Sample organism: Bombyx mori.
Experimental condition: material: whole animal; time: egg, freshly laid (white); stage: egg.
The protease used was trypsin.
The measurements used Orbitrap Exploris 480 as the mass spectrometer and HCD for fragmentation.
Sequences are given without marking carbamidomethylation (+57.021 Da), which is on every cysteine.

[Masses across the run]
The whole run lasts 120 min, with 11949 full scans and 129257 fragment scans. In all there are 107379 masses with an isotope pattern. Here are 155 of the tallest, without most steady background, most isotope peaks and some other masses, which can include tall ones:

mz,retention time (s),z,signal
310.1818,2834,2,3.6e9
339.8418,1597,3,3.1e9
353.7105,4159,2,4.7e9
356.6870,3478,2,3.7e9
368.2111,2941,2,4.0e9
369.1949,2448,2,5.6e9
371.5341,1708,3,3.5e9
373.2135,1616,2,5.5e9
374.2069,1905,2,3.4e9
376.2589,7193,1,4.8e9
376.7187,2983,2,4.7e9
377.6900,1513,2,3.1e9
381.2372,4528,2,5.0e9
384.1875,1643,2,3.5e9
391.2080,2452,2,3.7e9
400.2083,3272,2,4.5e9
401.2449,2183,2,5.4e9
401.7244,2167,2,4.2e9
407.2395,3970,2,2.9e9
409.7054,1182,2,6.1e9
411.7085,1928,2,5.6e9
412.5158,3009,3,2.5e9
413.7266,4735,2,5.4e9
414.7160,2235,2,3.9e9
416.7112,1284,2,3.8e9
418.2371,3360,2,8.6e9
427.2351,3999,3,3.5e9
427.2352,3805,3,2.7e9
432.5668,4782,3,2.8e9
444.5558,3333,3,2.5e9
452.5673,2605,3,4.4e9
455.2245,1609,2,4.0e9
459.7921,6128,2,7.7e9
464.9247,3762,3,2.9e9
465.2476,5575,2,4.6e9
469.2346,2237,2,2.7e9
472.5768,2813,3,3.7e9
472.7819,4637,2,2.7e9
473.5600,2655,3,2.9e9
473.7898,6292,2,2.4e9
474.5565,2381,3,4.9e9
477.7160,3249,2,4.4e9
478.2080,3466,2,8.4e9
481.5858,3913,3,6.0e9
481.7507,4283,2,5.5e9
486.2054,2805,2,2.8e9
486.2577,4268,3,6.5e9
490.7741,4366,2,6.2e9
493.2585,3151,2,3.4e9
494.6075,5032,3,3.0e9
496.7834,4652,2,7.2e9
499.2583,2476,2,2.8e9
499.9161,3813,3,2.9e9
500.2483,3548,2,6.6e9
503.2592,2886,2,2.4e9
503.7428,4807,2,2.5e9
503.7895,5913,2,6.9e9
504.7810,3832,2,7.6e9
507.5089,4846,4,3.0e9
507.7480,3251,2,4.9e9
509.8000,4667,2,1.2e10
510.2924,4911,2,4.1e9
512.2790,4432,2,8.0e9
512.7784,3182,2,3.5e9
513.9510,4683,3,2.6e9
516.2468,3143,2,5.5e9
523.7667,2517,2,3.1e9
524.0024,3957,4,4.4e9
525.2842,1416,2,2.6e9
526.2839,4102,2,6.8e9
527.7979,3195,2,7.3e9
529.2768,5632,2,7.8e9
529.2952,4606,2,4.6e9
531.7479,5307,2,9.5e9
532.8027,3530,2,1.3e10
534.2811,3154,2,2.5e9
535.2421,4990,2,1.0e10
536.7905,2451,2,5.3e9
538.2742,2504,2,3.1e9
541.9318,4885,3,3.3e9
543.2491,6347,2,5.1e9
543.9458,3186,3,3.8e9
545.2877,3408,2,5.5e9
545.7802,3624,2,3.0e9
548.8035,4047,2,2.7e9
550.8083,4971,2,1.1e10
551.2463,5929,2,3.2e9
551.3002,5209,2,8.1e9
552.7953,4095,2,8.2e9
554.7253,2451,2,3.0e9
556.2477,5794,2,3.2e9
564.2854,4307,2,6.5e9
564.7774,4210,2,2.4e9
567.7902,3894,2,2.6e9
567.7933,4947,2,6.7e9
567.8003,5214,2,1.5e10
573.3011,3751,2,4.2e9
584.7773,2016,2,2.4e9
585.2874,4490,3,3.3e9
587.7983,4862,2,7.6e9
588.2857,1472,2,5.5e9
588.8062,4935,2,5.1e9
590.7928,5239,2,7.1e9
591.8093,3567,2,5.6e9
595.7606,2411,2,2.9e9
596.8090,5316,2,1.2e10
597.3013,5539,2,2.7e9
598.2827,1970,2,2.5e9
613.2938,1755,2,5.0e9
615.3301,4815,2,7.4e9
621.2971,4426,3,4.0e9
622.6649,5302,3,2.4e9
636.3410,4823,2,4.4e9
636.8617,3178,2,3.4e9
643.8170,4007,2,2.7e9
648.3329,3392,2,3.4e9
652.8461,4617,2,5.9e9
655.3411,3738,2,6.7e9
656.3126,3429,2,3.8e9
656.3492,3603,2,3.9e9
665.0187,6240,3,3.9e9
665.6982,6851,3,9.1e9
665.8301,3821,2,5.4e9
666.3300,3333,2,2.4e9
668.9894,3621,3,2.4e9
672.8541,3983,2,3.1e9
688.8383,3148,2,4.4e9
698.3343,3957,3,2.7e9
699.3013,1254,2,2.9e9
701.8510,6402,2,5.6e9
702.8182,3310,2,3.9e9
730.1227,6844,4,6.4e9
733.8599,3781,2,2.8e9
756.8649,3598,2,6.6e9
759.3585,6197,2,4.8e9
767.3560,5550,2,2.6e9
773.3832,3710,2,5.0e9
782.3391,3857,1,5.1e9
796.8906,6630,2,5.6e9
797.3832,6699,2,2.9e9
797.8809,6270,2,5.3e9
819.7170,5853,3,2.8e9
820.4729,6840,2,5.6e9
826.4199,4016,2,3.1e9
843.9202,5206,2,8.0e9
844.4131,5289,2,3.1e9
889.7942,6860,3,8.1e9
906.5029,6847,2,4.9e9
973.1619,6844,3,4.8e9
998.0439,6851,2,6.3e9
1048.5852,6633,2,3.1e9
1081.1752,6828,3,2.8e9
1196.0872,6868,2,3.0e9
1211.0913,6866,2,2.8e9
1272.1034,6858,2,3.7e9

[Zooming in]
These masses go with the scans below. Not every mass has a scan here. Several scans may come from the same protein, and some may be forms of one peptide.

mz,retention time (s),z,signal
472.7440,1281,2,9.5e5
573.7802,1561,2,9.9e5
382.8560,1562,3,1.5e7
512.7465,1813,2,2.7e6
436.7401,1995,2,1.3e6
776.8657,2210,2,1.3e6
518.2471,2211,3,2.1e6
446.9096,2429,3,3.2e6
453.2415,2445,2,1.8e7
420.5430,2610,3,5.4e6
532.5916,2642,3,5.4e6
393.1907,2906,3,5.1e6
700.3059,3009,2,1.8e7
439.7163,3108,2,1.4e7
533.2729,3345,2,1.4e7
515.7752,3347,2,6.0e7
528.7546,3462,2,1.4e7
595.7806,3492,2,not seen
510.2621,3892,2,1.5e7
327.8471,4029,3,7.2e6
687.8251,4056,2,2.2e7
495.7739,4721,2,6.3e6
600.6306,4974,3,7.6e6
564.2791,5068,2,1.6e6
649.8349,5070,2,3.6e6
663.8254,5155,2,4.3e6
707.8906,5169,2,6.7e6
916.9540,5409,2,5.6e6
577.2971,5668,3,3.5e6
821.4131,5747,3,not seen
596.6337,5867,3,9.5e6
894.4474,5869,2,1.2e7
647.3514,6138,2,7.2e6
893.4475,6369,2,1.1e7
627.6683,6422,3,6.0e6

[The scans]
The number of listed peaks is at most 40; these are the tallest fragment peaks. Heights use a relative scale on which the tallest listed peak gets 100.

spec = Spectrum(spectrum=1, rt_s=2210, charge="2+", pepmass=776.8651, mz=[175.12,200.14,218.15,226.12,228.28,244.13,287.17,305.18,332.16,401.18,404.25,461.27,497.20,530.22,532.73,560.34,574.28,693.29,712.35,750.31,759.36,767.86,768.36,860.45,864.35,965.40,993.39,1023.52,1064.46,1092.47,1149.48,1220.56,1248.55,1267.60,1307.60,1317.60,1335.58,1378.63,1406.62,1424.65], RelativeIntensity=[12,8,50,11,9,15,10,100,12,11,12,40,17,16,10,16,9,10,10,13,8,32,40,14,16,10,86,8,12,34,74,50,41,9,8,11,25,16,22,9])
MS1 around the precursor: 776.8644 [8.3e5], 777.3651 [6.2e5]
Suggested sequence: ERDEYGNEVGVSAK
How sure: 99%
Lower-ranked matches: -
From: Nuclear protein localization protein 4 homolog (A0A8R2R1P2)
Marked peaks: 200.14 y2-H2O, 218.15 y2, 226.12 internal-GVS-H2O, 244.13 internal-GVS, 287.17 y3-H2O, 305.18 y3, 401.18 b3, 404.25 y4, 461.27 y5, 497.20 b8^2+, 530.22 b4, 560.34 y6, 693.29 b5, 712.35 y13^2+, 750.31 b6, 767.86 precursor-H2O^2+, 768.36 precursor-NH3^2+, 860.45 y9, 864.35 b7, 965.40 a8, 993.39 b8, 1023.52 y10, 1064.46 a9, 1092.47 b9, 1149.48 b10, 1220.56 a11, 1248.55 b11, 1307.60 a12, 1335.58 b12, 1378.63 a13, 1406.62 b13

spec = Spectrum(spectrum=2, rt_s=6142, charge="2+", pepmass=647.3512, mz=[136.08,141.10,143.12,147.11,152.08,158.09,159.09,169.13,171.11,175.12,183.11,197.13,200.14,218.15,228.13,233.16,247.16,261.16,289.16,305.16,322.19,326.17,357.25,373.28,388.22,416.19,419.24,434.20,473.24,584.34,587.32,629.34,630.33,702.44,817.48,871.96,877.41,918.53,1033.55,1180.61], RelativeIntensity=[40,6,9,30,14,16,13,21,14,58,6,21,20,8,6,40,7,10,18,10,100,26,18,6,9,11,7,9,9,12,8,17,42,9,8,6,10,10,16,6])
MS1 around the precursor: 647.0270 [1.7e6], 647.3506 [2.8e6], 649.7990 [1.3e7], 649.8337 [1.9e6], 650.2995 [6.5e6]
Suggested sequence: LFDTN[Deamidated]SLELLK
How sure: 98%
Lower-ranked matches: -
From: Eukaryotic translation initiation factor 3 subunit I (Q1HPW4)
Marked peaks: 147.11 y1, 233.16 a2, 261.16 b2, 373.28 y3, 702.44 y6, 817.48 y7, 918.53 y8, 1033.55 y9, 1180.61 y10

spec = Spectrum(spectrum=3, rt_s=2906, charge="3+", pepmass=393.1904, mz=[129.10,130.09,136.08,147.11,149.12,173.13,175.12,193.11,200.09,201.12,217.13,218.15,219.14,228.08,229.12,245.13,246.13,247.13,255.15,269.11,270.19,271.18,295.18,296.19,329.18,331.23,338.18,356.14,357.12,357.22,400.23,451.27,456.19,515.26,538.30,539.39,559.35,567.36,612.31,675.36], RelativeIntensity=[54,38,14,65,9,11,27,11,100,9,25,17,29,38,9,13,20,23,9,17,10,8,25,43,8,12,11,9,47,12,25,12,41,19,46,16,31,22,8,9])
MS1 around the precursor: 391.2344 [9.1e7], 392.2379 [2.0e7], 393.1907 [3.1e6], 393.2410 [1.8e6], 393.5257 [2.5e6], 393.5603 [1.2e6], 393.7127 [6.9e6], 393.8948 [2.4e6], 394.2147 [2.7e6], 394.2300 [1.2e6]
Suggested sequence: HMSFHSYLR
How sure: 99%
Lower-ranked matches: -
From: Nuclear protein localization protein 4 homolog (A0A8R2R1P2)
Marked peaks: 136.08 immonium Y, 175.12 y1, 269.11 b2, 271.18 y2-NH3, 329.18 y5-H2O^2+, 338.18 y5^2+, 356.14 b3, 451.27 y3, 538.30 y4, 675.36 y5
Probably mixed in: SLRPLPDGAPR, charge 3, m/z 393.56; its peaks: 201.12 b2, 400.23 y4, 515.26 y5, 567.36 b5, 612.31 y6

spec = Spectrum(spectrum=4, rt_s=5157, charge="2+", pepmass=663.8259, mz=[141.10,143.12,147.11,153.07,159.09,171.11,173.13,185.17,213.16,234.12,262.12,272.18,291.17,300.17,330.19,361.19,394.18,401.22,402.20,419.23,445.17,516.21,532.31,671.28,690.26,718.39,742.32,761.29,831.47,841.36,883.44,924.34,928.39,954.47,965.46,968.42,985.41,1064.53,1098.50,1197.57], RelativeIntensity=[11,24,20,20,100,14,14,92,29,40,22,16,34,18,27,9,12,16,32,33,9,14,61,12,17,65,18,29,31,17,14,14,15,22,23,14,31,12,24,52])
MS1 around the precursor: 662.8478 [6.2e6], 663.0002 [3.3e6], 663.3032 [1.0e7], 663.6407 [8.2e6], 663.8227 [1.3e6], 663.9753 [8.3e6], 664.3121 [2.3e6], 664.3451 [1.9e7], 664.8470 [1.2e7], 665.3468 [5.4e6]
Suggested sequence: NFVSLEELSCK at M+1
How sure: 65%
Lower-ranked matches: -
From: Nuclear protein localization protein 4 homolog (A0A8R2R1P2), if the peptide is right
Marked peaks: 147.11 y1, 234.12 a2, 262.12 b2, 361.19 b3, 394.18 y3, 965.46 y8, 1064.53 y9

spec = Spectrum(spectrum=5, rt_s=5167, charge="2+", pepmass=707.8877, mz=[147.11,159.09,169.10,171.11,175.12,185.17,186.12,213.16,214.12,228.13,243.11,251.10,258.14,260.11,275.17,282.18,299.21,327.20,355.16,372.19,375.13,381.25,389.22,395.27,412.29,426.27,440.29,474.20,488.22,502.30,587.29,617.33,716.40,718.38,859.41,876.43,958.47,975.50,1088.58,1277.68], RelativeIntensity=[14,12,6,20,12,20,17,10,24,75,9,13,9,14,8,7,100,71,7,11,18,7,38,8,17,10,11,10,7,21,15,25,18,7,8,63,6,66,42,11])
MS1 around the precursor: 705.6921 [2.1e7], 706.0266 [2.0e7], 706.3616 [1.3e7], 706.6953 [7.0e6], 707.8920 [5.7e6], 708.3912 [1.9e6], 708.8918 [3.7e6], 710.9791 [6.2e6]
Suggested sequence: LGGVIVCVDINQK
How sure: 99%
Lower-ranked matches: -
From: Short-chain dehydrogenase/reductase 3 (A0A8R2DJD1)
Marked peaks: 147.11 y1, 171.11 b2, 185.17 internal-VI-CO, 213.16 internal-VI, 214.12 internal-GGV, 228.13 b3, 243.11 internal-NQ, 258.14 y2-NH3, 260.11 internal-VC, 275.17 y2, 299.21 a4, 327.20 b4, 372.19 y3-NH3, 375.13 internal-CVD, 389.22 y3, 412.29 a5, 440.29 b5, 474.20 internal-VCVD, 488.22 internal-CVDI, 502.30 y4, 617.33 y5, 716.40 y6, 859.41 y7-NH3, 876.43 y7, 958.47 y8-NH3, 975.50 y8, 1088.58 y9

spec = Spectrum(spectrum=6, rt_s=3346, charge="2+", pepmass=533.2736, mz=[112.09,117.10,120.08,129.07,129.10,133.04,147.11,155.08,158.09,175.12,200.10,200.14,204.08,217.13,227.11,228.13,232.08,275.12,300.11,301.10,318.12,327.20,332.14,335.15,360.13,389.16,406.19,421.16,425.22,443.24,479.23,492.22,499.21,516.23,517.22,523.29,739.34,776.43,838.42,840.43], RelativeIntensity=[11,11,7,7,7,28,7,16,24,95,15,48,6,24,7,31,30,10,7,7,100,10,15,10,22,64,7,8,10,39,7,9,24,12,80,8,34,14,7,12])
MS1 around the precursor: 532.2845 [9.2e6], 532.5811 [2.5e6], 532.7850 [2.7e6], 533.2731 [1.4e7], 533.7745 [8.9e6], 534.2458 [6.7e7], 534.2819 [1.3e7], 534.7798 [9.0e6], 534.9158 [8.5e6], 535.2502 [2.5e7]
Suggested sequence: NLVPYCATK
How sure: 95%
Lower-ranked matches: -
From: Short-chain dehydrogenase/reductase 3 (A0A8R2DJD1)
Marked peaks: 129.10 y1-H2O, 133.04 immonium C(cam), 147.11 y1, 200.14 a2, 228.13 b2, 327.20 b3, 479.23 y4, 739.34 y6, 838.42 y7

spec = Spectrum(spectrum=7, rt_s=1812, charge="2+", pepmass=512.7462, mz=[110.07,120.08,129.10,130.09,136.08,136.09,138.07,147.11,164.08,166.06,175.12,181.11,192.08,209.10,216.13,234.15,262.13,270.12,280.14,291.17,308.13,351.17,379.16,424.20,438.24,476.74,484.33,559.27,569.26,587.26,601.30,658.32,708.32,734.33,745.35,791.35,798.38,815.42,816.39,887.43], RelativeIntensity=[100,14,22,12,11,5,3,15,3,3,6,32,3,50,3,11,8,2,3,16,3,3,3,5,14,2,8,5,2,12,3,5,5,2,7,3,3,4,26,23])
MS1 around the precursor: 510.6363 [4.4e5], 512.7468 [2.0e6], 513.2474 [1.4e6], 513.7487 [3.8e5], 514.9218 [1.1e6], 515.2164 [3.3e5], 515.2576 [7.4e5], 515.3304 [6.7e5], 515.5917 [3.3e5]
Suggested sequence: HAASGYFGSK
How sure: 99%
Lower-ranked matches: -
From: Nuclear protein localization protein 4 homolog (A0A8R2R1P2)
Marked peaks: 110.07 immonium H, 120.08 immonium F, 129.10 y1-H2O, 130.09 y1-NH3, 136.08 immonium Y, 147.11 y1, 181.11 a2, 209.10 b2, 216.13 y2-H2O, 234.15 y2, 262.13 b3-H2O, 280.14 b3, 291.17 y3, 308.13 internal-SGY, 379.16 internal-ASGY, 424.20 b5, 438.24 y4, 559.27 a6, 587.26 b6, 601.30 y5, 658.32 y6, 734.33 b7, 745.35 y7, 791.35 b8, 798.38 y8-H2O, 816.39 y8, 887.43 y9

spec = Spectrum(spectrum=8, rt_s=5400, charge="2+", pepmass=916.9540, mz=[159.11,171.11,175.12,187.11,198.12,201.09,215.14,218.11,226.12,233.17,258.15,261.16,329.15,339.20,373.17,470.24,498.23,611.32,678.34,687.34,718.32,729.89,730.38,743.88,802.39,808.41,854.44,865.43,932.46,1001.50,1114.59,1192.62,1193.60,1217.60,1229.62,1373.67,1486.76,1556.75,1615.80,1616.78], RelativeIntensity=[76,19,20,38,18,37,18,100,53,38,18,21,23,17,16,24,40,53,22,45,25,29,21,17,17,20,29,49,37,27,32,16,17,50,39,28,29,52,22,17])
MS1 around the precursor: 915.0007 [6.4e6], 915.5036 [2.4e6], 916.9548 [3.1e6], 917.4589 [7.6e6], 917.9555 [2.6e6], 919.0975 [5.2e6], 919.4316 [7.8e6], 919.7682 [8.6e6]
Suggested sequence: SVSSHLKDFLDSGLEAQ
How sure: 99%
Lower-ranked matches: -
From: Short-chain dehydrogenase/reductase 3 (A0A8R2DJD1)
Marked peaks: 159.11 a2, 171.11 internal-GL, 187.11 b2, 201.09 y2-NH3, 218.11 y2, 233.17 internal-FL-CO, 258.15 internal-SGL, 261.16 internal-FL, 329.15 y3-H2O, 373.17 internal-LDSG, 470.24 a5, 498.23 b5, 611.32 b6, 678.34 b13-H2O^2+, 687.34 b13^2+, 743.88 b14^2+, 808.41 b15^2+, 854.44 b8, 1001.50 b9, 1114.59 b10, 1229.62 b11, 1373.67 b13, 1486.76 b14, 1615.80 b15

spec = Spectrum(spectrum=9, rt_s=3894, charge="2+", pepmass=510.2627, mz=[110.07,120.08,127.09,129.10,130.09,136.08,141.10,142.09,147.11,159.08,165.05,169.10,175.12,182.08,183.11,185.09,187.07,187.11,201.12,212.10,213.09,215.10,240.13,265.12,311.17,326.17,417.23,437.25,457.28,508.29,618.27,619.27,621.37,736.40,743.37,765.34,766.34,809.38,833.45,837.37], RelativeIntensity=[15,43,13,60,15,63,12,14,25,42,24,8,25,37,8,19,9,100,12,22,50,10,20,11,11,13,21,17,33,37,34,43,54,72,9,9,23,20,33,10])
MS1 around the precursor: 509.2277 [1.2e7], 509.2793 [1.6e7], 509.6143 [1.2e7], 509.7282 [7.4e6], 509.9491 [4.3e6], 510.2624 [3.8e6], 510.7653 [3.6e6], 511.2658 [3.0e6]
Suggested sequence: DAPDLAYVR
How sure: 99%
Lower-ranked matches: -
From: Nuclear protein localization protein 4 homolog (A0A8R2R1P2)
Marked peaks: 136.08 immonium Y, 159.08 a2, 175.12 y1, 187.07 b2, 326.17 internal-PDL, 417.23 y7^2+, 437.25 y3, 508.29 y4, 621.37 y5, 736.40 y6, 833.45 y7

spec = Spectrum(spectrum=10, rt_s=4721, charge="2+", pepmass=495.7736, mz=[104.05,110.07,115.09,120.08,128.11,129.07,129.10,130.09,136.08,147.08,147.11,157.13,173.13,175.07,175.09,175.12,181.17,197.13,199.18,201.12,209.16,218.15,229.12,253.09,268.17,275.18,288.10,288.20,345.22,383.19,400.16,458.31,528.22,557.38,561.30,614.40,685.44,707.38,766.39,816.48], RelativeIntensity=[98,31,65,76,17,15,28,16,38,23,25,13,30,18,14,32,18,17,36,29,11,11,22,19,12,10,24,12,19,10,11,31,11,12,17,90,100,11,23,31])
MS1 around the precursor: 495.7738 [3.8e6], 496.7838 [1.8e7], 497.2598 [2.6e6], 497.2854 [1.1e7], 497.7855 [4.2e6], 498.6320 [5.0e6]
Suggested sequence: SSMAGVLGLR
How sure: 99%
Lower-ranked matches: -
From: Short-chain dehydrogenase/reductase 3 (A0A8R2DJD1)
Marked peaks: 104.05 immonium M, 129.07 internal-AG, 147.08 a2, 175.07 b2, 175.12 y1, 288.10 b3-H2O, 288.20 y2, 345.22 y3, 458.31 y4, 557.38 y5, 614.40 y6, 685.44 y7, 816.48 y8

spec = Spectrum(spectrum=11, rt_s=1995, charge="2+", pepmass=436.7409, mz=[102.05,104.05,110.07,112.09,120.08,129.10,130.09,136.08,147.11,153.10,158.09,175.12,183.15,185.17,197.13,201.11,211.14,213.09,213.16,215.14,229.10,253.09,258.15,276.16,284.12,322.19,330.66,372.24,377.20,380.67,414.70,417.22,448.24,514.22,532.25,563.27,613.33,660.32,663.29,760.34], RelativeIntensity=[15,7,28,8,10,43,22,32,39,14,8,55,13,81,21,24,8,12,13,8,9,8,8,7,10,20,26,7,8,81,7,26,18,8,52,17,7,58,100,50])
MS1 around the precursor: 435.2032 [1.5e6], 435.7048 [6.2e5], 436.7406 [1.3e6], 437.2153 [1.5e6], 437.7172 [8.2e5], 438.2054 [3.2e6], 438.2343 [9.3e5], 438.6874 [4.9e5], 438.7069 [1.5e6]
Suggested sequence: VIPDATEK
How sure: 98%
Lower-ranked matches: -
From: Septin (732880, Q1HQB2)
Marked peaks: 102.05 immonium E, 129.10 y1-H2O, 130.09 y1-NH3, 147.11 y1, 185.17 a2, 213.16 b2, 258.15 y2-H2O, 276.16 y2, 284.12 internal-PDA, 330.66 y6^2+, 377.20 y3, 448.24 y4, 514.22 internal-PDATE, 563.27 y5, 660.32 y6

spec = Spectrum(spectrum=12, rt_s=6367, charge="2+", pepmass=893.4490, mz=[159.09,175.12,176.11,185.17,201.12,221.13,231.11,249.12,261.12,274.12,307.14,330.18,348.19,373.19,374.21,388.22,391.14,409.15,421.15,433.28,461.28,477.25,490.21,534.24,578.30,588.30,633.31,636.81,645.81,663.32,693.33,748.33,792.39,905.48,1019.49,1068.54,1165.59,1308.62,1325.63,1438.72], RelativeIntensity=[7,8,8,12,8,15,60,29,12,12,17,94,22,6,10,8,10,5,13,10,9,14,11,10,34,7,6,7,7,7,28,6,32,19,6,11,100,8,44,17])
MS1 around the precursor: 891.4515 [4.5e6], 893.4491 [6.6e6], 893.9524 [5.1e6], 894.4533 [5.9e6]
Suggested sequence: FTVICPYIVDTGLCK
How sure: 99%
Lower-ranked matches: -
From: Short-chain dehydrogenase/reductase 3 (A0A8R2DJD1)
Marked peaks: 201.12 internal-TV, 221.13 a2, 231.11 b2-H2O, 249.12 b2, 261.12 internal-PY, 274.12 internal-IC, 307.14 y2, 330.18 b3-H2O, 348.19 b3, 373.19 internal-VIC, 374.21 internal-PYI, 421.15 internal-CPY, 433.28 a4, 461.28 b4, 477.25 y4, 534.24 internal-ICPY, 578.30 y5, 588.30 internal-PYIVD, 663.32 y11^2+, 693.33 y6, 792.39 y7, 905.48 y8, 1068.54 y9, 1165.59 y10, 1325.63 y11, 1438.72 y12

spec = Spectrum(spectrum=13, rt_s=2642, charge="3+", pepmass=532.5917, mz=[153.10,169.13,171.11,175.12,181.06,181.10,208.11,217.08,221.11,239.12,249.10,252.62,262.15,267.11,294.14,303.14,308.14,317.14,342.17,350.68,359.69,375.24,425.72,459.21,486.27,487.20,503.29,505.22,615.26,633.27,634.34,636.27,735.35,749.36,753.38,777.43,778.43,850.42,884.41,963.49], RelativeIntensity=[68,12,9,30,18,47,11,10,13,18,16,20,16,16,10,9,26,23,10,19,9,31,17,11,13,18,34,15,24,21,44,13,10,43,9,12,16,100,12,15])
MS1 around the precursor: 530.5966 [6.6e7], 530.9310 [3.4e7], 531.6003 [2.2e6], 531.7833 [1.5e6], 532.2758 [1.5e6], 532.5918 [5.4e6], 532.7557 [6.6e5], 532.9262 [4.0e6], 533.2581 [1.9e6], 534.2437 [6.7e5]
Suggested sequence: EHTHQITDMQLSR
How sure: 99%
Lower-ranked matches: -
From: Eukaryotic translation initiation factor 3 subunit I (Q1HPW4)
Marked peaks: 175.12 y1, 217.08 internal-TD, 239.12 a2, 249.10 b2-H2O, 262.15 y2, 267.11 b2, 308.14 b5-H2O^2+, 317.14 b5^2+, 375.24 y3, 486.27 y4-NH3, 487.20 b4-H2O, 503.29 y4, 505.22 b4, 615.26 b5-H2O, 633.27 b5, 634.34 y5, 749.36 y6, 963.49 y8

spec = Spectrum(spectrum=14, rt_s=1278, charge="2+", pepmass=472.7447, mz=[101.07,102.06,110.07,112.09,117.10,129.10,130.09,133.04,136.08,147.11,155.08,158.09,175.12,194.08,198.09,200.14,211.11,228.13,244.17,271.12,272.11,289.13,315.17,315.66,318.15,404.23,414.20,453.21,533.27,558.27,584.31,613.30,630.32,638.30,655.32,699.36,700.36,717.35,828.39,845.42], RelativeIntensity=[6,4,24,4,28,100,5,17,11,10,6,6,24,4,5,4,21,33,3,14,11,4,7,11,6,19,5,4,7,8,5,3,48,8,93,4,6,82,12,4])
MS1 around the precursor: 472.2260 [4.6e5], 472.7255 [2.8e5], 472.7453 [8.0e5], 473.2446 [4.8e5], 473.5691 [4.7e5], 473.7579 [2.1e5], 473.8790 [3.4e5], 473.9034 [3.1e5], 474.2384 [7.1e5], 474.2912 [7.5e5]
Suggested sequence: VQSPEGTAR
How sure: 99%
Lower-ranked matches: -
From: Nuclear protein localization protein 4 homolog (A0A8R2R1P2)
Marked peaks: 101.07 immonium Q, 102.06 immonium E, 112.09 immonium R-NH3, 158.09 y1-NH3, 175.12 y1, 200.14 a2, 211.11 b2-NH3, 228.13 b2, 315.17 b3, 315.66 y6^2+, 404.23 y4, 414.20 y8-H2O^2+, 533.27 y5, 630.32 y6, 717.35 y7, 828.39 y8-NH3

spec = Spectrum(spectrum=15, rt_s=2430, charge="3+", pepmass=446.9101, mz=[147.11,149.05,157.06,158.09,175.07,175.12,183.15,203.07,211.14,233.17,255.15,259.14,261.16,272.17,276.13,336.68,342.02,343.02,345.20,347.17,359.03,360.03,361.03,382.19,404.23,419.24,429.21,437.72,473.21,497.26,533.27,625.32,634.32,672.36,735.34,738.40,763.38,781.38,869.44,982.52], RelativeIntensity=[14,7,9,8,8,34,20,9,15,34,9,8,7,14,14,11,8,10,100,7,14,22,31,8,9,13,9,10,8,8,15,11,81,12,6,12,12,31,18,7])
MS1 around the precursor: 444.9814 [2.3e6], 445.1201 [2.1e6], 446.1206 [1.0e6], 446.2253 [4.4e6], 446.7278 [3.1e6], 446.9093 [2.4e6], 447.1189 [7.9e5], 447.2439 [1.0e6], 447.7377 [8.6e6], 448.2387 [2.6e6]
Suggested sequence: MKPLMLQGHQR
How sure: 90%
Lower-ranked matches: -
From: Eukaryotic translation initiation factor 3 subunit I (Q1HPW4)
Marked peaks: 158.09 y1-NH3, 175.12 y1, 497.26 y4, 625.32 y5, 738.40 y6, 869.44 y7, 982.52 y8

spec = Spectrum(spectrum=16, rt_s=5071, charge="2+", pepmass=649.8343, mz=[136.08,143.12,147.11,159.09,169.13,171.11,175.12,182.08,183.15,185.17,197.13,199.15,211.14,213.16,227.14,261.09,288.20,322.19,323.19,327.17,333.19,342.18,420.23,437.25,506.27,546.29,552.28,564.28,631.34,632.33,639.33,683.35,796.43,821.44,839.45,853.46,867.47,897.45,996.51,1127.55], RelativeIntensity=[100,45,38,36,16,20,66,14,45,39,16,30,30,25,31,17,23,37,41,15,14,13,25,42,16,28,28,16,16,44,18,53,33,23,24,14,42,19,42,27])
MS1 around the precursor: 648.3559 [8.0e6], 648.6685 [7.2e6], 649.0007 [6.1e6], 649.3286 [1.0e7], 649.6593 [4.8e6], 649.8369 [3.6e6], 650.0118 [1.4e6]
Suggested sequence: GLMEALHEELR at M+1
How sure: 99%
Lower-ranked matches: -
From: Short-chain dehydrogenase/reductase 3 (A0A8R2DJD1)
Marked peaks: 143.12 a2, 171.11 b2, 175.12 y1, 288.20 y2, 322.19 internal-ALH, 342.18 y5^2+, 546.29 y4, 564.28 y9^2+, 683.35 y5, 796.43 y6, 867.47 y7, 996.51 y8, 1127.55 y9

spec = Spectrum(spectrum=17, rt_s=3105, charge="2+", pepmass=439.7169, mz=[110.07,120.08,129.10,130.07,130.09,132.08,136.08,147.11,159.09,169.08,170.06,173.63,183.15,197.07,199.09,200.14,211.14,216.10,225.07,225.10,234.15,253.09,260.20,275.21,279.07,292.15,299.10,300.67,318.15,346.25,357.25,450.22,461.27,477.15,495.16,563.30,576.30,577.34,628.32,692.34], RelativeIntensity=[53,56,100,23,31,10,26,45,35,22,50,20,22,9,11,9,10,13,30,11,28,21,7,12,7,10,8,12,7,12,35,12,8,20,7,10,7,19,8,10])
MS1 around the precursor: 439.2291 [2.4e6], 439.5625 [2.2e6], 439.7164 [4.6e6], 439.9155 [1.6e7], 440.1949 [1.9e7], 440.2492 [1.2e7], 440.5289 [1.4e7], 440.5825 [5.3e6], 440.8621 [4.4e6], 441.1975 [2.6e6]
Suggested sequence: WEITDSK
How sure: 99%
Lower-ranked matches: -
From: Eukaryotic translation initiation factor 3 subunit I (Q1HPW4)
Marked peaks: 129.10 y1-H2O, 130.09 y1-NH3, 147.11 y1, 159.09 immonium W, 234.15 y2, 450.22 y4, 563.30 y5, 692.34 y6

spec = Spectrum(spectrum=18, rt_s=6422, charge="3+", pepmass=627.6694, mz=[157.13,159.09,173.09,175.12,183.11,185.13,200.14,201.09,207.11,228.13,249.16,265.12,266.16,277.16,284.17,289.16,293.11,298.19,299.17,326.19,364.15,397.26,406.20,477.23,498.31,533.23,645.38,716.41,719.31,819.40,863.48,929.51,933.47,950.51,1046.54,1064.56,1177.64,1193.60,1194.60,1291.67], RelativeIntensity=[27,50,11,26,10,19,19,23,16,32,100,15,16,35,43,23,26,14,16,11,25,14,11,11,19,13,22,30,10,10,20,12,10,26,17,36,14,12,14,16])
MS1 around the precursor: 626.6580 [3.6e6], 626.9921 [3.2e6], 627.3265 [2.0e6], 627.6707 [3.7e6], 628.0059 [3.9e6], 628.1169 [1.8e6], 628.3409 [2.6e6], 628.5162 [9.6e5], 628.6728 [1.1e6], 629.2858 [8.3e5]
Suggested sequence: IYEALNLNSFAFTLHK
How sure: 99%
Lower-ranked matches: -
From: Nuclear protein localization protein 4 homolog (A0A8R2R1P2)
Marked peaks: 157.13 internal-AL-CO, 173.09 internal-EA-CO, 185.13 internal-AL, 200.14 internal-LN-CO, 201.09 internal-EA, 228.13 internal-LN, 249.16 a2, 265.12 internal-YE-CO, 266.16 y2-H2O, 277.16 b2, 284.17 y2, 293.11 internal-YE, 299.17 internal-ALN, 364.15 internal-YEA, 397.26 y3, 406.20 b3, 477.23 b4, 498.31 y4, 645.38 y5, 716.41 y6, 863.48 y7, 950.51 y8, 1046.54 y9-H2O, 1064.56 y9, 1177.64 y10, 1291.67 y11

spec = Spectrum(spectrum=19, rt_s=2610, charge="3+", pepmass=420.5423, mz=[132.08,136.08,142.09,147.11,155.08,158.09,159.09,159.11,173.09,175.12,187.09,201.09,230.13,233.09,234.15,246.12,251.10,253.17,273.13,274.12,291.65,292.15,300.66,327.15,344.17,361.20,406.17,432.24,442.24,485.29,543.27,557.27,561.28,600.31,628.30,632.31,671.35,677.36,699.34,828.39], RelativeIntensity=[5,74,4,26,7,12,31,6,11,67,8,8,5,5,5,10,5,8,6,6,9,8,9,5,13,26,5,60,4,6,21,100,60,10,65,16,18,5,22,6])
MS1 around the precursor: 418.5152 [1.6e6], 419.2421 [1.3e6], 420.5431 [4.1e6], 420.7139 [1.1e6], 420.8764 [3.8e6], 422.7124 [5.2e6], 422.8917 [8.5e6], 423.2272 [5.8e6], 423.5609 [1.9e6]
Suggested sequence: LRDGDAAEAWR
How sure: 99%
Lower-ranked matches: -
From: Nuclear protein localization protein 4 homolog (A0A8R2R1P2)
Marked peaks: 158.09 y1-NH3, 159.09 immonium W, 173.09 internal-AE-CO, 175.12 y1, 201.09 internal-AE, 253.17 b2-NH3, 344.17 y2-NH3, 361.20 y2, 432.24 y3, 442.24 b4, 543.27 y4-H2O, 557.27 b5, 561.28 y4, 600.31 a6, 628.30 b6, 632.31 y5, 671.35 a7, 699.34 b7, 828.39 b8

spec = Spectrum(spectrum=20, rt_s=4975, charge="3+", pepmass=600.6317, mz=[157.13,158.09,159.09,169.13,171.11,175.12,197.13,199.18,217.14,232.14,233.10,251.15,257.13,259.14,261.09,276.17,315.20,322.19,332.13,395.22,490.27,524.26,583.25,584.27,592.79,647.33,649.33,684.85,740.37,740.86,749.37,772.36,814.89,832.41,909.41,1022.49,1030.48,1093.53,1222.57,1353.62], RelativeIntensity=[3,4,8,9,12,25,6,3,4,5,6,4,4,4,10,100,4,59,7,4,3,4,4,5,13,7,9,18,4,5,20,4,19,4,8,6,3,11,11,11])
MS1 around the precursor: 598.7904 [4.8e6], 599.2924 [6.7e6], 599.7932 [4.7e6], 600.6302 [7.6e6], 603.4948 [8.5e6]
Suggested sequence: GLMEALHEELREDTR at M+1
How sure: 99%
Lower-ranked matches: -
From: Short-chain dehydrogenase/reductase 3 (A0A8R2DJD1)
Marked peaks: 158.09 y1-NH3, 171.11 b2, 175.12 y1, 233.10 internal-ME-CO, 251.15 internal-LH, 259.14 y2-NH3, 261.09 internal-ME, 276.17 y2, 322.19 internal-ALH, 332.13 internal-MEA, 395.22 y6^2+, 524.26 y8^2+, 584.27 y9-NH3^2+, 592.79 y9^2+, 649.33 y10^2+, 684.85 y11^2+, 740.37 y12-H2O^2+, 740.86 y12-NH3^2+, 749.37 y12^2+, 814.89 y13^2+, 1030.48 y8-NH3

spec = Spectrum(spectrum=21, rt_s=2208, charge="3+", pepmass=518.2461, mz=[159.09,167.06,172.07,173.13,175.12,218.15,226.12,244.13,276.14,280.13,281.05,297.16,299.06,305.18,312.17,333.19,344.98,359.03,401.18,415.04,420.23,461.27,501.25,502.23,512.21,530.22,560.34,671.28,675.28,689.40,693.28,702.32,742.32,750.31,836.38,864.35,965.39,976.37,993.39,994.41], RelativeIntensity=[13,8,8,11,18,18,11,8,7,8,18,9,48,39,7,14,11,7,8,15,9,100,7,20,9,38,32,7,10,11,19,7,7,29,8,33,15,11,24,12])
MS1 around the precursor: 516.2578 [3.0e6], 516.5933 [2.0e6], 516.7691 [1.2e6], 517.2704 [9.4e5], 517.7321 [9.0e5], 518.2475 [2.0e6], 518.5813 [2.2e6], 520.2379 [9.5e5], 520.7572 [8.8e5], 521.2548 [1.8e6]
The same neutral mass as scan 1, in a different charge state and at about the same time. Recurring here: that scan's b5, b6, b7, b8, y2, y3, y5 and y6.
Suggested sequence: ERDEYGNEVGVSAK
How sure: 99%
Lower-ranked matches: -
From: Nuclear protein localization protein 4 homolog (A0A8R2R1P2)
Marked peaks: 172.07 internal-GN, 218.15 y2, 226.12 internal-GVS-H2O, 244.13 internal-GVS, 305.18 y3, 401.18 b3, 461.27 y5, 502.23 a4, 512.21 b4-H2O, 530.22 b4, 560.34 y6, 675.28 b5-H2O, 693.28 b5, 750.31 b6, 864.35 b7, 965.39 a8, 976.37 b8-NH3, 993.39 b8

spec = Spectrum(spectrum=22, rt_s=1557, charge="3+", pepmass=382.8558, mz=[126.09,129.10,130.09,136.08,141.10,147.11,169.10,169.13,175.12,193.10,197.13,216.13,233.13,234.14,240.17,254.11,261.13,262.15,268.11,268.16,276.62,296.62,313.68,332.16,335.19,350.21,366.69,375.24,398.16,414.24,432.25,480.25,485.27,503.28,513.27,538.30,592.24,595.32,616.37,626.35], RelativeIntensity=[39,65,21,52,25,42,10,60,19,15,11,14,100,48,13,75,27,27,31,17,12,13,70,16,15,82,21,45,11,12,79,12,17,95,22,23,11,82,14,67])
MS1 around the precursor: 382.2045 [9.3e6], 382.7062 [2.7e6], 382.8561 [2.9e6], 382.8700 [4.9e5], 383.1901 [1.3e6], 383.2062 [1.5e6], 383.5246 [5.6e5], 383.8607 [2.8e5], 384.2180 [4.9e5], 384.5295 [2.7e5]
Suggested sequence: GLEHDGYLSR
How sure: 99%
Lower-ranked matches: -
From: G1/S-specific cyclin-D3 (A0A8R2AU87)
Marked peaks: 136.08 immonium Y, 175.12 y1, 262.15 y2, 276.62 b5^2+, 375.24 y3, 538.30 y4, 595.32 y5
Probably mixed in: M[Oxidation]IAPTSK, charge 2, m/z 382.20; its peaks: 147.11 y1, 234.14 y2, 261.13 b2, 332.16 b3, 335.19 y3, 432.25 y4, 503.28 y5, 616.37 y6

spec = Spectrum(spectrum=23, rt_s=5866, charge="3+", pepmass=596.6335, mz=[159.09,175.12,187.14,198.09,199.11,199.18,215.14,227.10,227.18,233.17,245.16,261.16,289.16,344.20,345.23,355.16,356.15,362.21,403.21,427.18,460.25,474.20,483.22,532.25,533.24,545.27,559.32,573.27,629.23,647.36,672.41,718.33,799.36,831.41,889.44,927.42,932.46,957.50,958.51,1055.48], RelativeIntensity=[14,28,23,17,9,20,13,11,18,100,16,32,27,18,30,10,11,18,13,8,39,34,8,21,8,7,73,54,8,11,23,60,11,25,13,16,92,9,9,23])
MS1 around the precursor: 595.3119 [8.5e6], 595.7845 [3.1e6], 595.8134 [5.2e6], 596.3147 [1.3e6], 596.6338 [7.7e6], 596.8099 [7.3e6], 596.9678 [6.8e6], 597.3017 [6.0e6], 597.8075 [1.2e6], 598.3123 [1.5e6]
Suggested sequence: ILTPEEASDCIVDAVR
How sure: 90%
Lower-ranked matches: -
From: Short-chain dehydrogenase/reductase 3 (A0A8R2DJD1)
Marked peaks: 175.12 y1, 199.18 a2, 227.18 b2, 345.23 y3, 356.15 internal-PEE, 427.18 internal-PEEA, 460.25 y4, 559.32 y5, 672.41 y6
Probably mixed in: FITLWENNR, charge 2, m/z 596.81; its peaks: 261.16 b2, 289.16 y2, 362.21 b3, 403.21 y3, 532.25 y4, 718.33 y5, 831.41 y6, 932.46 y7

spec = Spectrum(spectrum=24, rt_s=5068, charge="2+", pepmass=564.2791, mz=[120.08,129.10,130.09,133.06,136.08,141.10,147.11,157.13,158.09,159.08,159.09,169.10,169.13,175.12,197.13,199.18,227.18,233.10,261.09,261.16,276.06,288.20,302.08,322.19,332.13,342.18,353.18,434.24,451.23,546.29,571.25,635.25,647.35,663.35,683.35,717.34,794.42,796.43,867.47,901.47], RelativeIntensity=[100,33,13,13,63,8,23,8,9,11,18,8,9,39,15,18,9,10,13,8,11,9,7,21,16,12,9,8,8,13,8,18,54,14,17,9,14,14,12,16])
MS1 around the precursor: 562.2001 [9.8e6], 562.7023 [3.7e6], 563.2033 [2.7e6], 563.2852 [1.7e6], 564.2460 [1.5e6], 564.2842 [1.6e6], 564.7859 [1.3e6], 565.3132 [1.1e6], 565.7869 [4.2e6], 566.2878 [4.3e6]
Suggested sequence: MEALHEELR
How sure: 99%
Lower-ranked matches: -
From: Short-chain dehydrogenase/reductase 3 (A0A8R2DJD1)
Marked peaks: 158.09 y1-NH3, 175.12 y1, 233.10 a2, 261.09 b2, 288.20 y2, 322.19 internal-ALH, 332.13 b3, 342.18 y5^2+, 434.24 y7^2+, 451.23 internal-EALH, 546.29 y4, 683.35 y5, 796.43 y6, 867.47 y7

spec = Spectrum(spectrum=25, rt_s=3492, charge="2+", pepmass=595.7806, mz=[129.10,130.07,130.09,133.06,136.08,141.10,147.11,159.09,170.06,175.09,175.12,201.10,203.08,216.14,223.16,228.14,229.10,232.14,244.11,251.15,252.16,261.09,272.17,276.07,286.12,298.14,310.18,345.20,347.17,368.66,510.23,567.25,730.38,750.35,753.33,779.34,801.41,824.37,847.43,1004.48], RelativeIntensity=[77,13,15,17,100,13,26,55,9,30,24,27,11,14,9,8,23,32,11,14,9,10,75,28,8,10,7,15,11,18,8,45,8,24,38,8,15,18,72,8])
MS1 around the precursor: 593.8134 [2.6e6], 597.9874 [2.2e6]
Suggested sequence: DCIALETDPR at M+1
How sure: 99%
Lower-ranked matches: -
From: Nuclear protein localization protein 4 homolog (A0A8R2R1P2)
Marked peaks: 175.12 y1, 272.17 y2, 276.07 b2, 730.38 y6, 801.41 y7

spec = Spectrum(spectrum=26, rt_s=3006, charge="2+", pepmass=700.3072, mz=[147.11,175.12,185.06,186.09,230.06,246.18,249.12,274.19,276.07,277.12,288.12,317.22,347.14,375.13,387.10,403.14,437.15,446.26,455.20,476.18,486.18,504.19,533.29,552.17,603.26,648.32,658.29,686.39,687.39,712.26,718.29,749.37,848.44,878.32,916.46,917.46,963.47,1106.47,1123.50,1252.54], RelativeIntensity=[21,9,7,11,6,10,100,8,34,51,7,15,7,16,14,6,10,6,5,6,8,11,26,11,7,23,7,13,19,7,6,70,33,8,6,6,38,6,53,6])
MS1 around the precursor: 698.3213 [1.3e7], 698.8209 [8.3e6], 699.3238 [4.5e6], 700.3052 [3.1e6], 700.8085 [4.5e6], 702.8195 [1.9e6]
Suggested sequence: FECDVTDSEAVK
How sure: 99%
Lower-ranked matches: -
From: Short-chain dehydrogenase/reductase 3 (A0A8R2DJD1)
Marked peaks: 147.11 y1, 246.18 y2, 249.12 a2, 276.07 internal-CD, 277.12 b2, 288.12 internal-SEA, 317.22 y3, 375.13 internal-CDV, 403.14 internal-DSEA, 437.15 b3, 446.26 y4, 476.18 internal-CDVT, 533.29 y5, 552.17 b4, 648.32 y6, 749.37 y7, 848.44 y8, 963.47 y9, 1106.47 y10-NH3, 1123.50 y10, 1252.54 y11

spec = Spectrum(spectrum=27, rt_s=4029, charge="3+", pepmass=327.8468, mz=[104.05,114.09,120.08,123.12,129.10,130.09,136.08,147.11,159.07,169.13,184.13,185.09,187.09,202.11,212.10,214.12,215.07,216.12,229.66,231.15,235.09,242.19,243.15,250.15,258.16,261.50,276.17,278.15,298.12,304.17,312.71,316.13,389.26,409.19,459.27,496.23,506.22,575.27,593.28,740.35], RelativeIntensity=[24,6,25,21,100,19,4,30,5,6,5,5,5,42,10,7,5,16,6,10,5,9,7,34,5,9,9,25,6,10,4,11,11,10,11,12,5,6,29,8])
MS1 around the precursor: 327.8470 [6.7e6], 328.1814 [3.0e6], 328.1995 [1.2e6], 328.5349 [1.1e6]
Suggested sequence: IKFPSMMK
How sure: 99%
Lower-ranked matches: -
From: Short-chain dehydrogenase/reductase 3 (A0A8R2DJD1)
Marked peaks: 104.05 immonium M, 120.08 immonium F, 129.10 y1-H2O, 130.09 y1-NH3, 147.11 y1, 242.19 b2, 278.15 y2, 298.12 internal-PSM-H2O, 316.13 internal-PSM, 389.26 b3, 409.19 y3, 496.23 y4, 575.27 y5-H2O, 593.28 y5, 740.35 y6

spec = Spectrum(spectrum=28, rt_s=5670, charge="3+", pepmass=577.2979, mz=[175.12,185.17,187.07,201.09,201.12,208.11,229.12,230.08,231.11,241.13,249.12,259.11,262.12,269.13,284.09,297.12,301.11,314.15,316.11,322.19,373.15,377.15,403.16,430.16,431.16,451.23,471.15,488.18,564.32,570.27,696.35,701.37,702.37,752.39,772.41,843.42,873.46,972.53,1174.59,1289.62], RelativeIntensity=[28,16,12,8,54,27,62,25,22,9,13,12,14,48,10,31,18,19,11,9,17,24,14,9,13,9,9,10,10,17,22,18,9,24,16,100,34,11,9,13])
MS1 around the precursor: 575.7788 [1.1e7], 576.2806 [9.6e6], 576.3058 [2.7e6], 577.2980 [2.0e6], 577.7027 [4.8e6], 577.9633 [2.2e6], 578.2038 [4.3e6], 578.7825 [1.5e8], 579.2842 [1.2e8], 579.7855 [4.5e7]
Suggested sequence: VEVLDSDVTAHLFER
How sure: 99%
Lower-ranked matches: -
From: Nuclear protein localization protein 4 homolog (A0A8R2R1P2)
Marked peaks: 175.12 y1, 201.12 a2, 229.12 b2, 322.19 internal-AHL, 451.23 y3, 564.32 y4, 701.37 y5, 772.41 y6, 873.46 y7, 972.53 y8, 1174.59 y10, 1289.62 y11

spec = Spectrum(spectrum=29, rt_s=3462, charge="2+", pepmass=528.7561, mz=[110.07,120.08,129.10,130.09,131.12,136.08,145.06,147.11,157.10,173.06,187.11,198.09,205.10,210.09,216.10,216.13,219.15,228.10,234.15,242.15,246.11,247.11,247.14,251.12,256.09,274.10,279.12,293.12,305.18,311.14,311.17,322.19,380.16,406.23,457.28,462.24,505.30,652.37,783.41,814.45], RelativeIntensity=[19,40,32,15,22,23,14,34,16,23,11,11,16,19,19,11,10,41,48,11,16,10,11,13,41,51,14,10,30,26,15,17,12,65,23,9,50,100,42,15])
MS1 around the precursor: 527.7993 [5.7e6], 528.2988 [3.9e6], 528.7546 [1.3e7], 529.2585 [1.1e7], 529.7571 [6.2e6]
Suggested sequence: DGTMFVTASK
How sure: 99%
Lower-ranked matches: -
From: Eukaryotic translation initiation factor 3 subunit I (Q1HPW4)
Marked peaks: 120.08 immonium F, 129.10 y1-H2O, 130.09 y1-NH3, 145.06 a2, 147.11 y1, 173.06 b2, 216.13 y2-H2O, 219.15 internal-FV-CO, 234.15 y2, 246.11 a3, 247.14 internal-FV, 251.12 internal-MF-CO, 256.09 b3-H2O, 274.10 b3, 279.12 internal-MF, 305.18 y3, 406.23 y4, 462.24 y9-H2O^2+, 505.30 y5, 652.37 y6, 783.41 y7

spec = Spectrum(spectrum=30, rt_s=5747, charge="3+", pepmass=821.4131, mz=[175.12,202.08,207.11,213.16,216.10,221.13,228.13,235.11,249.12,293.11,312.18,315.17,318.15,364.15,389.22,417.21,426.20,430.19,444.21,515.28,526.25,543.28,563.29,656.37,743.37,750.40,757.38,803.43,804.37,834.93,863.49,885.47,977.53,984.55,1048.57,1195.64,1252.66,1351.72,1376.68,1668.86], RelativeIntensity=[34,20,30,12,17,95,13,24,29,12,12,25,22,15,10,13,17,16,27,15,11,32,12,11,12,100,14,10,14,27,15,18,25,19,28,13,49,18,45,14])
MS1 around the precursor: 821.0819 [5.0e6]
Suggested sequence: TFSNLETPGYVGFANLPNQVHR at M+1
How sure: 98%
Lower-ranked matches: -
From: Septin (732880, Q1HQB2)
Marked peaks: 175.12 y1, 202.08 internal-SN, 207.11 internal-FS-CO, 221.13 a2, 228.13 internal-NL, 235.11 internal-FS, 249.12 b2, 315.17 internal-SNL, 318.15 b3-H2O, 417.21 internal-PGYV, 444.21 internal-SNLE, 750.40 y6, 834.93 y15^2+, 863.49 y7, 885.47 y16^2+, 977.53 y8, 1048.57 y9, 1195.64 y10, 1252.66 y11, 1351.72 y12, 1668.86 y15

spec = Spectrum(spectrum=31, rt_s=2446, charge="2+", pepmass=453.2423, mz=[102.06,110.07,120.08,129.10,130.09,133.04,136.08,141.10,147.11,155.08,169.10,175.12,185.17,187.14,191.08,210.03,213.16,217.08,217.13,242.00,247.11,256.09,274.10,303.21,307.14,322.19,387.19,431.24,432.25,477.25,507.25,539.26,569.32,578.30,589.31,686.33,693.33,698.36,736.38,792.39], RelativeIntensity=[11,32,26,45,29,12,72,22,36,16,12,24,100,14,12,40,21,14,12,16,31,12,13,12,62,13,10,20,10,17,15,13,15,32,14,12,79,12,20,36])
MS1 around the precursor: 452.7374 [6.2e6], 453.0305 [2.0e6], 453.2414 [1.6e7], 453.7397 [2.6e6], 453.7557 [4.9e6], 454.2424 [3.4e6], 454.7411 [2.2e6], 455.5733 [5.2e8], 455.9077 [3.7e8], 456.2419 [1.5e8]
Compared with scan 12, this peptide measures about 880.41 Da lighter. Shared peaks include that scan's y2, y4, y5, y6 and y7.
Suggested sequence: IVDTGLCK
How sure: 99%
Lower-ranked matches: -
From: Short-chain dehydrogenase/reductase 3 (A0A8R2DJD1)
Marked peaks: 129.10 y1-H2O, 130.09 y1-NH3, 133.04 immonium C(cam), 147.11 y1, 185.17 a2, 213.16 b2, 217.08 internal-DT, 307.14 y2, 387.19 internal-DTGL, 477.25 y4, 578.30 y5, 693.33 y6, 792.39 y7

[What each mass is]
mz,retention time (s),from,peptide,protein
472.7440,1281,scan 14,VQSPEGTAR,Nuclear protein localization protein 4 homolog (A0A8R2R1P2)
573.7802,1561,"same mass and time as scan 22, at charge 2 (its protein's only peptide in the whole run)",GLEHDGYLSR,G1/S-specific cyclin-D3 (A0A8R2AU87) (rests on one peptide)
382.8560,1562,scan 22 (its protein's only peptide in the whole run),GLEHDGYLSR,G1/S-specific cyclin-D3 (A0A8R2AU87) (rests on one peptide)
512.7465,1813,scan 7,HAASGYFGSK,Nuclear protein localization protein 4 homolog (A0A8R2R1P2)
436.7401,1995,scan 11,VIPDATEK,Septin (Q1HQB2)
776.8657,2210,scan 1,ERDEYGNEVGVSAK,Nuclear protein localization protein 4 homolog (A0A8R2R1P2)
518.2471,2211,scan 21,ERDEYGNEVGVSAK,Nuclear protein localization protein 4 homolog (A0A8R2R1P2)
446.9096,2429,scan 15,MKPLMLQGHQR,Eukaryotic translation initiation factor 3 subunit I (Q1HPW4)
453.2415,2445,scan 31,IVDTGLCK,Short-chain dehydrogenase/reductase 3 (A0A8R2DJD1)
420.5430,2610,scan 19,LRDGDAAEAWR,Nuclear protein localization protein 4 homolog (A0A8R2R1P2)
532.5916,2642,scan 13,EHTHQITDMQLSR,Eukaryotic translation initiation factor 3 subunit I (Q1HPW4)
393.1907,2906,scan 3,HMSFHSYLR,Nuclear protein localization protein 4 homolog (A0A8R2R1P2)
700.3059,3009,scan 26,FECDVTDSEAVK,Short-chain dehydrogenase/reductase 3 (A0A8R2DJD1)
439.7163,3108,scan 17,WEITDSK,Eukaryotic translation initiation factor 3 subunit I (Q1HPW4)
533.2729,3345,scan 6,NLVPYCATK,Short-chain dehydrogenase/reductase 3 (A0A8R2DJD1)
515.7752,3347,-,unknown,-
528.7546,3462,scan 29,DGTMFVTASK,Eukaryotic translation initiation factor 3 subunit I (Q1HPW4)
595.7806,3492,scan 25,DCIALETDPR at M+1,Nuclear protein localization protein 4 homolog (A0A8R2R1P2)
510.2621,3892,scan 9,DAPDLAYVR,Nuclear protein localization protein 4 homolog (A0A8R2R1P2)
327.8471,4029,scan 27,IKFPSMMK,Short-chain dehydrogenase/reductase 3 (A0A8R2DJD1)
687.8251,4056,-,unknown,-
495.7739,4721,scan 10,SSMAGVLGLR,Short-chain dehydrogenase/reductase 3 (A0A8R2DJD1)
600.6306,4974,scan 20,GLMEALHEELREDTR at M+1,Short-chain dehydrogenase/reductase 3 (A0A8R2DJD1)
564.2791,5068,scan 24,MEALHEELR,Short-chain dehydrogenase/reductase 3 (A0A8R2DJD1)
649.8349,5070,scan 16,GLMEALHEELR at M+1,Short-chain dehydrogenase/reductase 3 (A0A8R2DJD1)
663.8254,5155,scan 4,NFVSLEELSCK at M+1 (uncertain),"Nuclear protein localization protein 4 homolog (A0A8R2R1P2), if the peptide is right"
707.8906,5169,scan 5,LGGVIVCVDINQK,Short-chain dehydrogenase/reductase 3 (A0A8R2DJD1)
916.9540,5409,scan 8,SVSSHLKDFLDSGLEAQ,Short-chain dehydrogenase/reductase 3 (A0A8R2DJD1)
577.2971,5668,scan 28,VEVLDSDVTAHLFER,Nuclear protein localization protein 4 homolog (A0A8R2R1P2)
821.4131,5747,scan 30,TFSNLETPGYVGFANLPNQVHR at M+1,Septin (Q1HQB2)
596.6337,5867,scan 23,ILTPEEASDCIVDAVR,Short-chain dehydrogenase/reductase 3 (A0A8R2DJD1)
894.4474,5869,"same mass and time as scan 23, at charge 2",ILTPEEASDCIVDAVR,Short-chain dehydrogenase/reductase 3 (A0A8R2DJD1)
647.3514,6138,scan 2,LFDTN[Deamidated]SLELLK,Eukaryotic translation initiation factor 3 subunit I (Q1HPW4)
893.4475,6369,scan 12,FTVICPYIVDTGLCK,Short-chain dehydrogenase/reductase 3 (A0A8R2DJD1)
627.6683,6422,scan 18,IYEALNLNSFAFTLHK,Nuclear protein localization protein 4 homolog (A0A8R2R1P2)

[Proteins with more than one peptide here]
- Scans 1, 3, 7, 9, 14, 18, 19, 21, 25 and 28: 9 peptides of Nuclear protein localization protein 4 homolog (A0A8R2R1P2). These scans cover residues 43-82, 219-227, 337-346, 411-420, 459-467, 482-495 and 586-596 of its 661 residues. Scan 4 may belong here too.
- Scans 2, 13, 15, 17 and 29: 5 peptides of Eukaryotic translation initiation factor 3 subunit I (Q1HPW4). These scans cover residues 1-11, 143-149, 187-209 and 215-225 of its 329 residues.
- Scans 5, 6, 8, 10, 12, 16, 20, 23, 24, 26, 27 and 31: 12 peptides of Short-chain dehydrogenase/reductase 3 (A0A8R2DJD1). These scans cover residues 93-105, 124-135, 205-223, 228-242, 249-263, 267-290 and 315-331 of its 331 residues.
- Scans 11 and 30: 2 peptides of Septin (732880, Q1HQB2). These scans cover residues 8-29 and 67-74 of its 379 residues.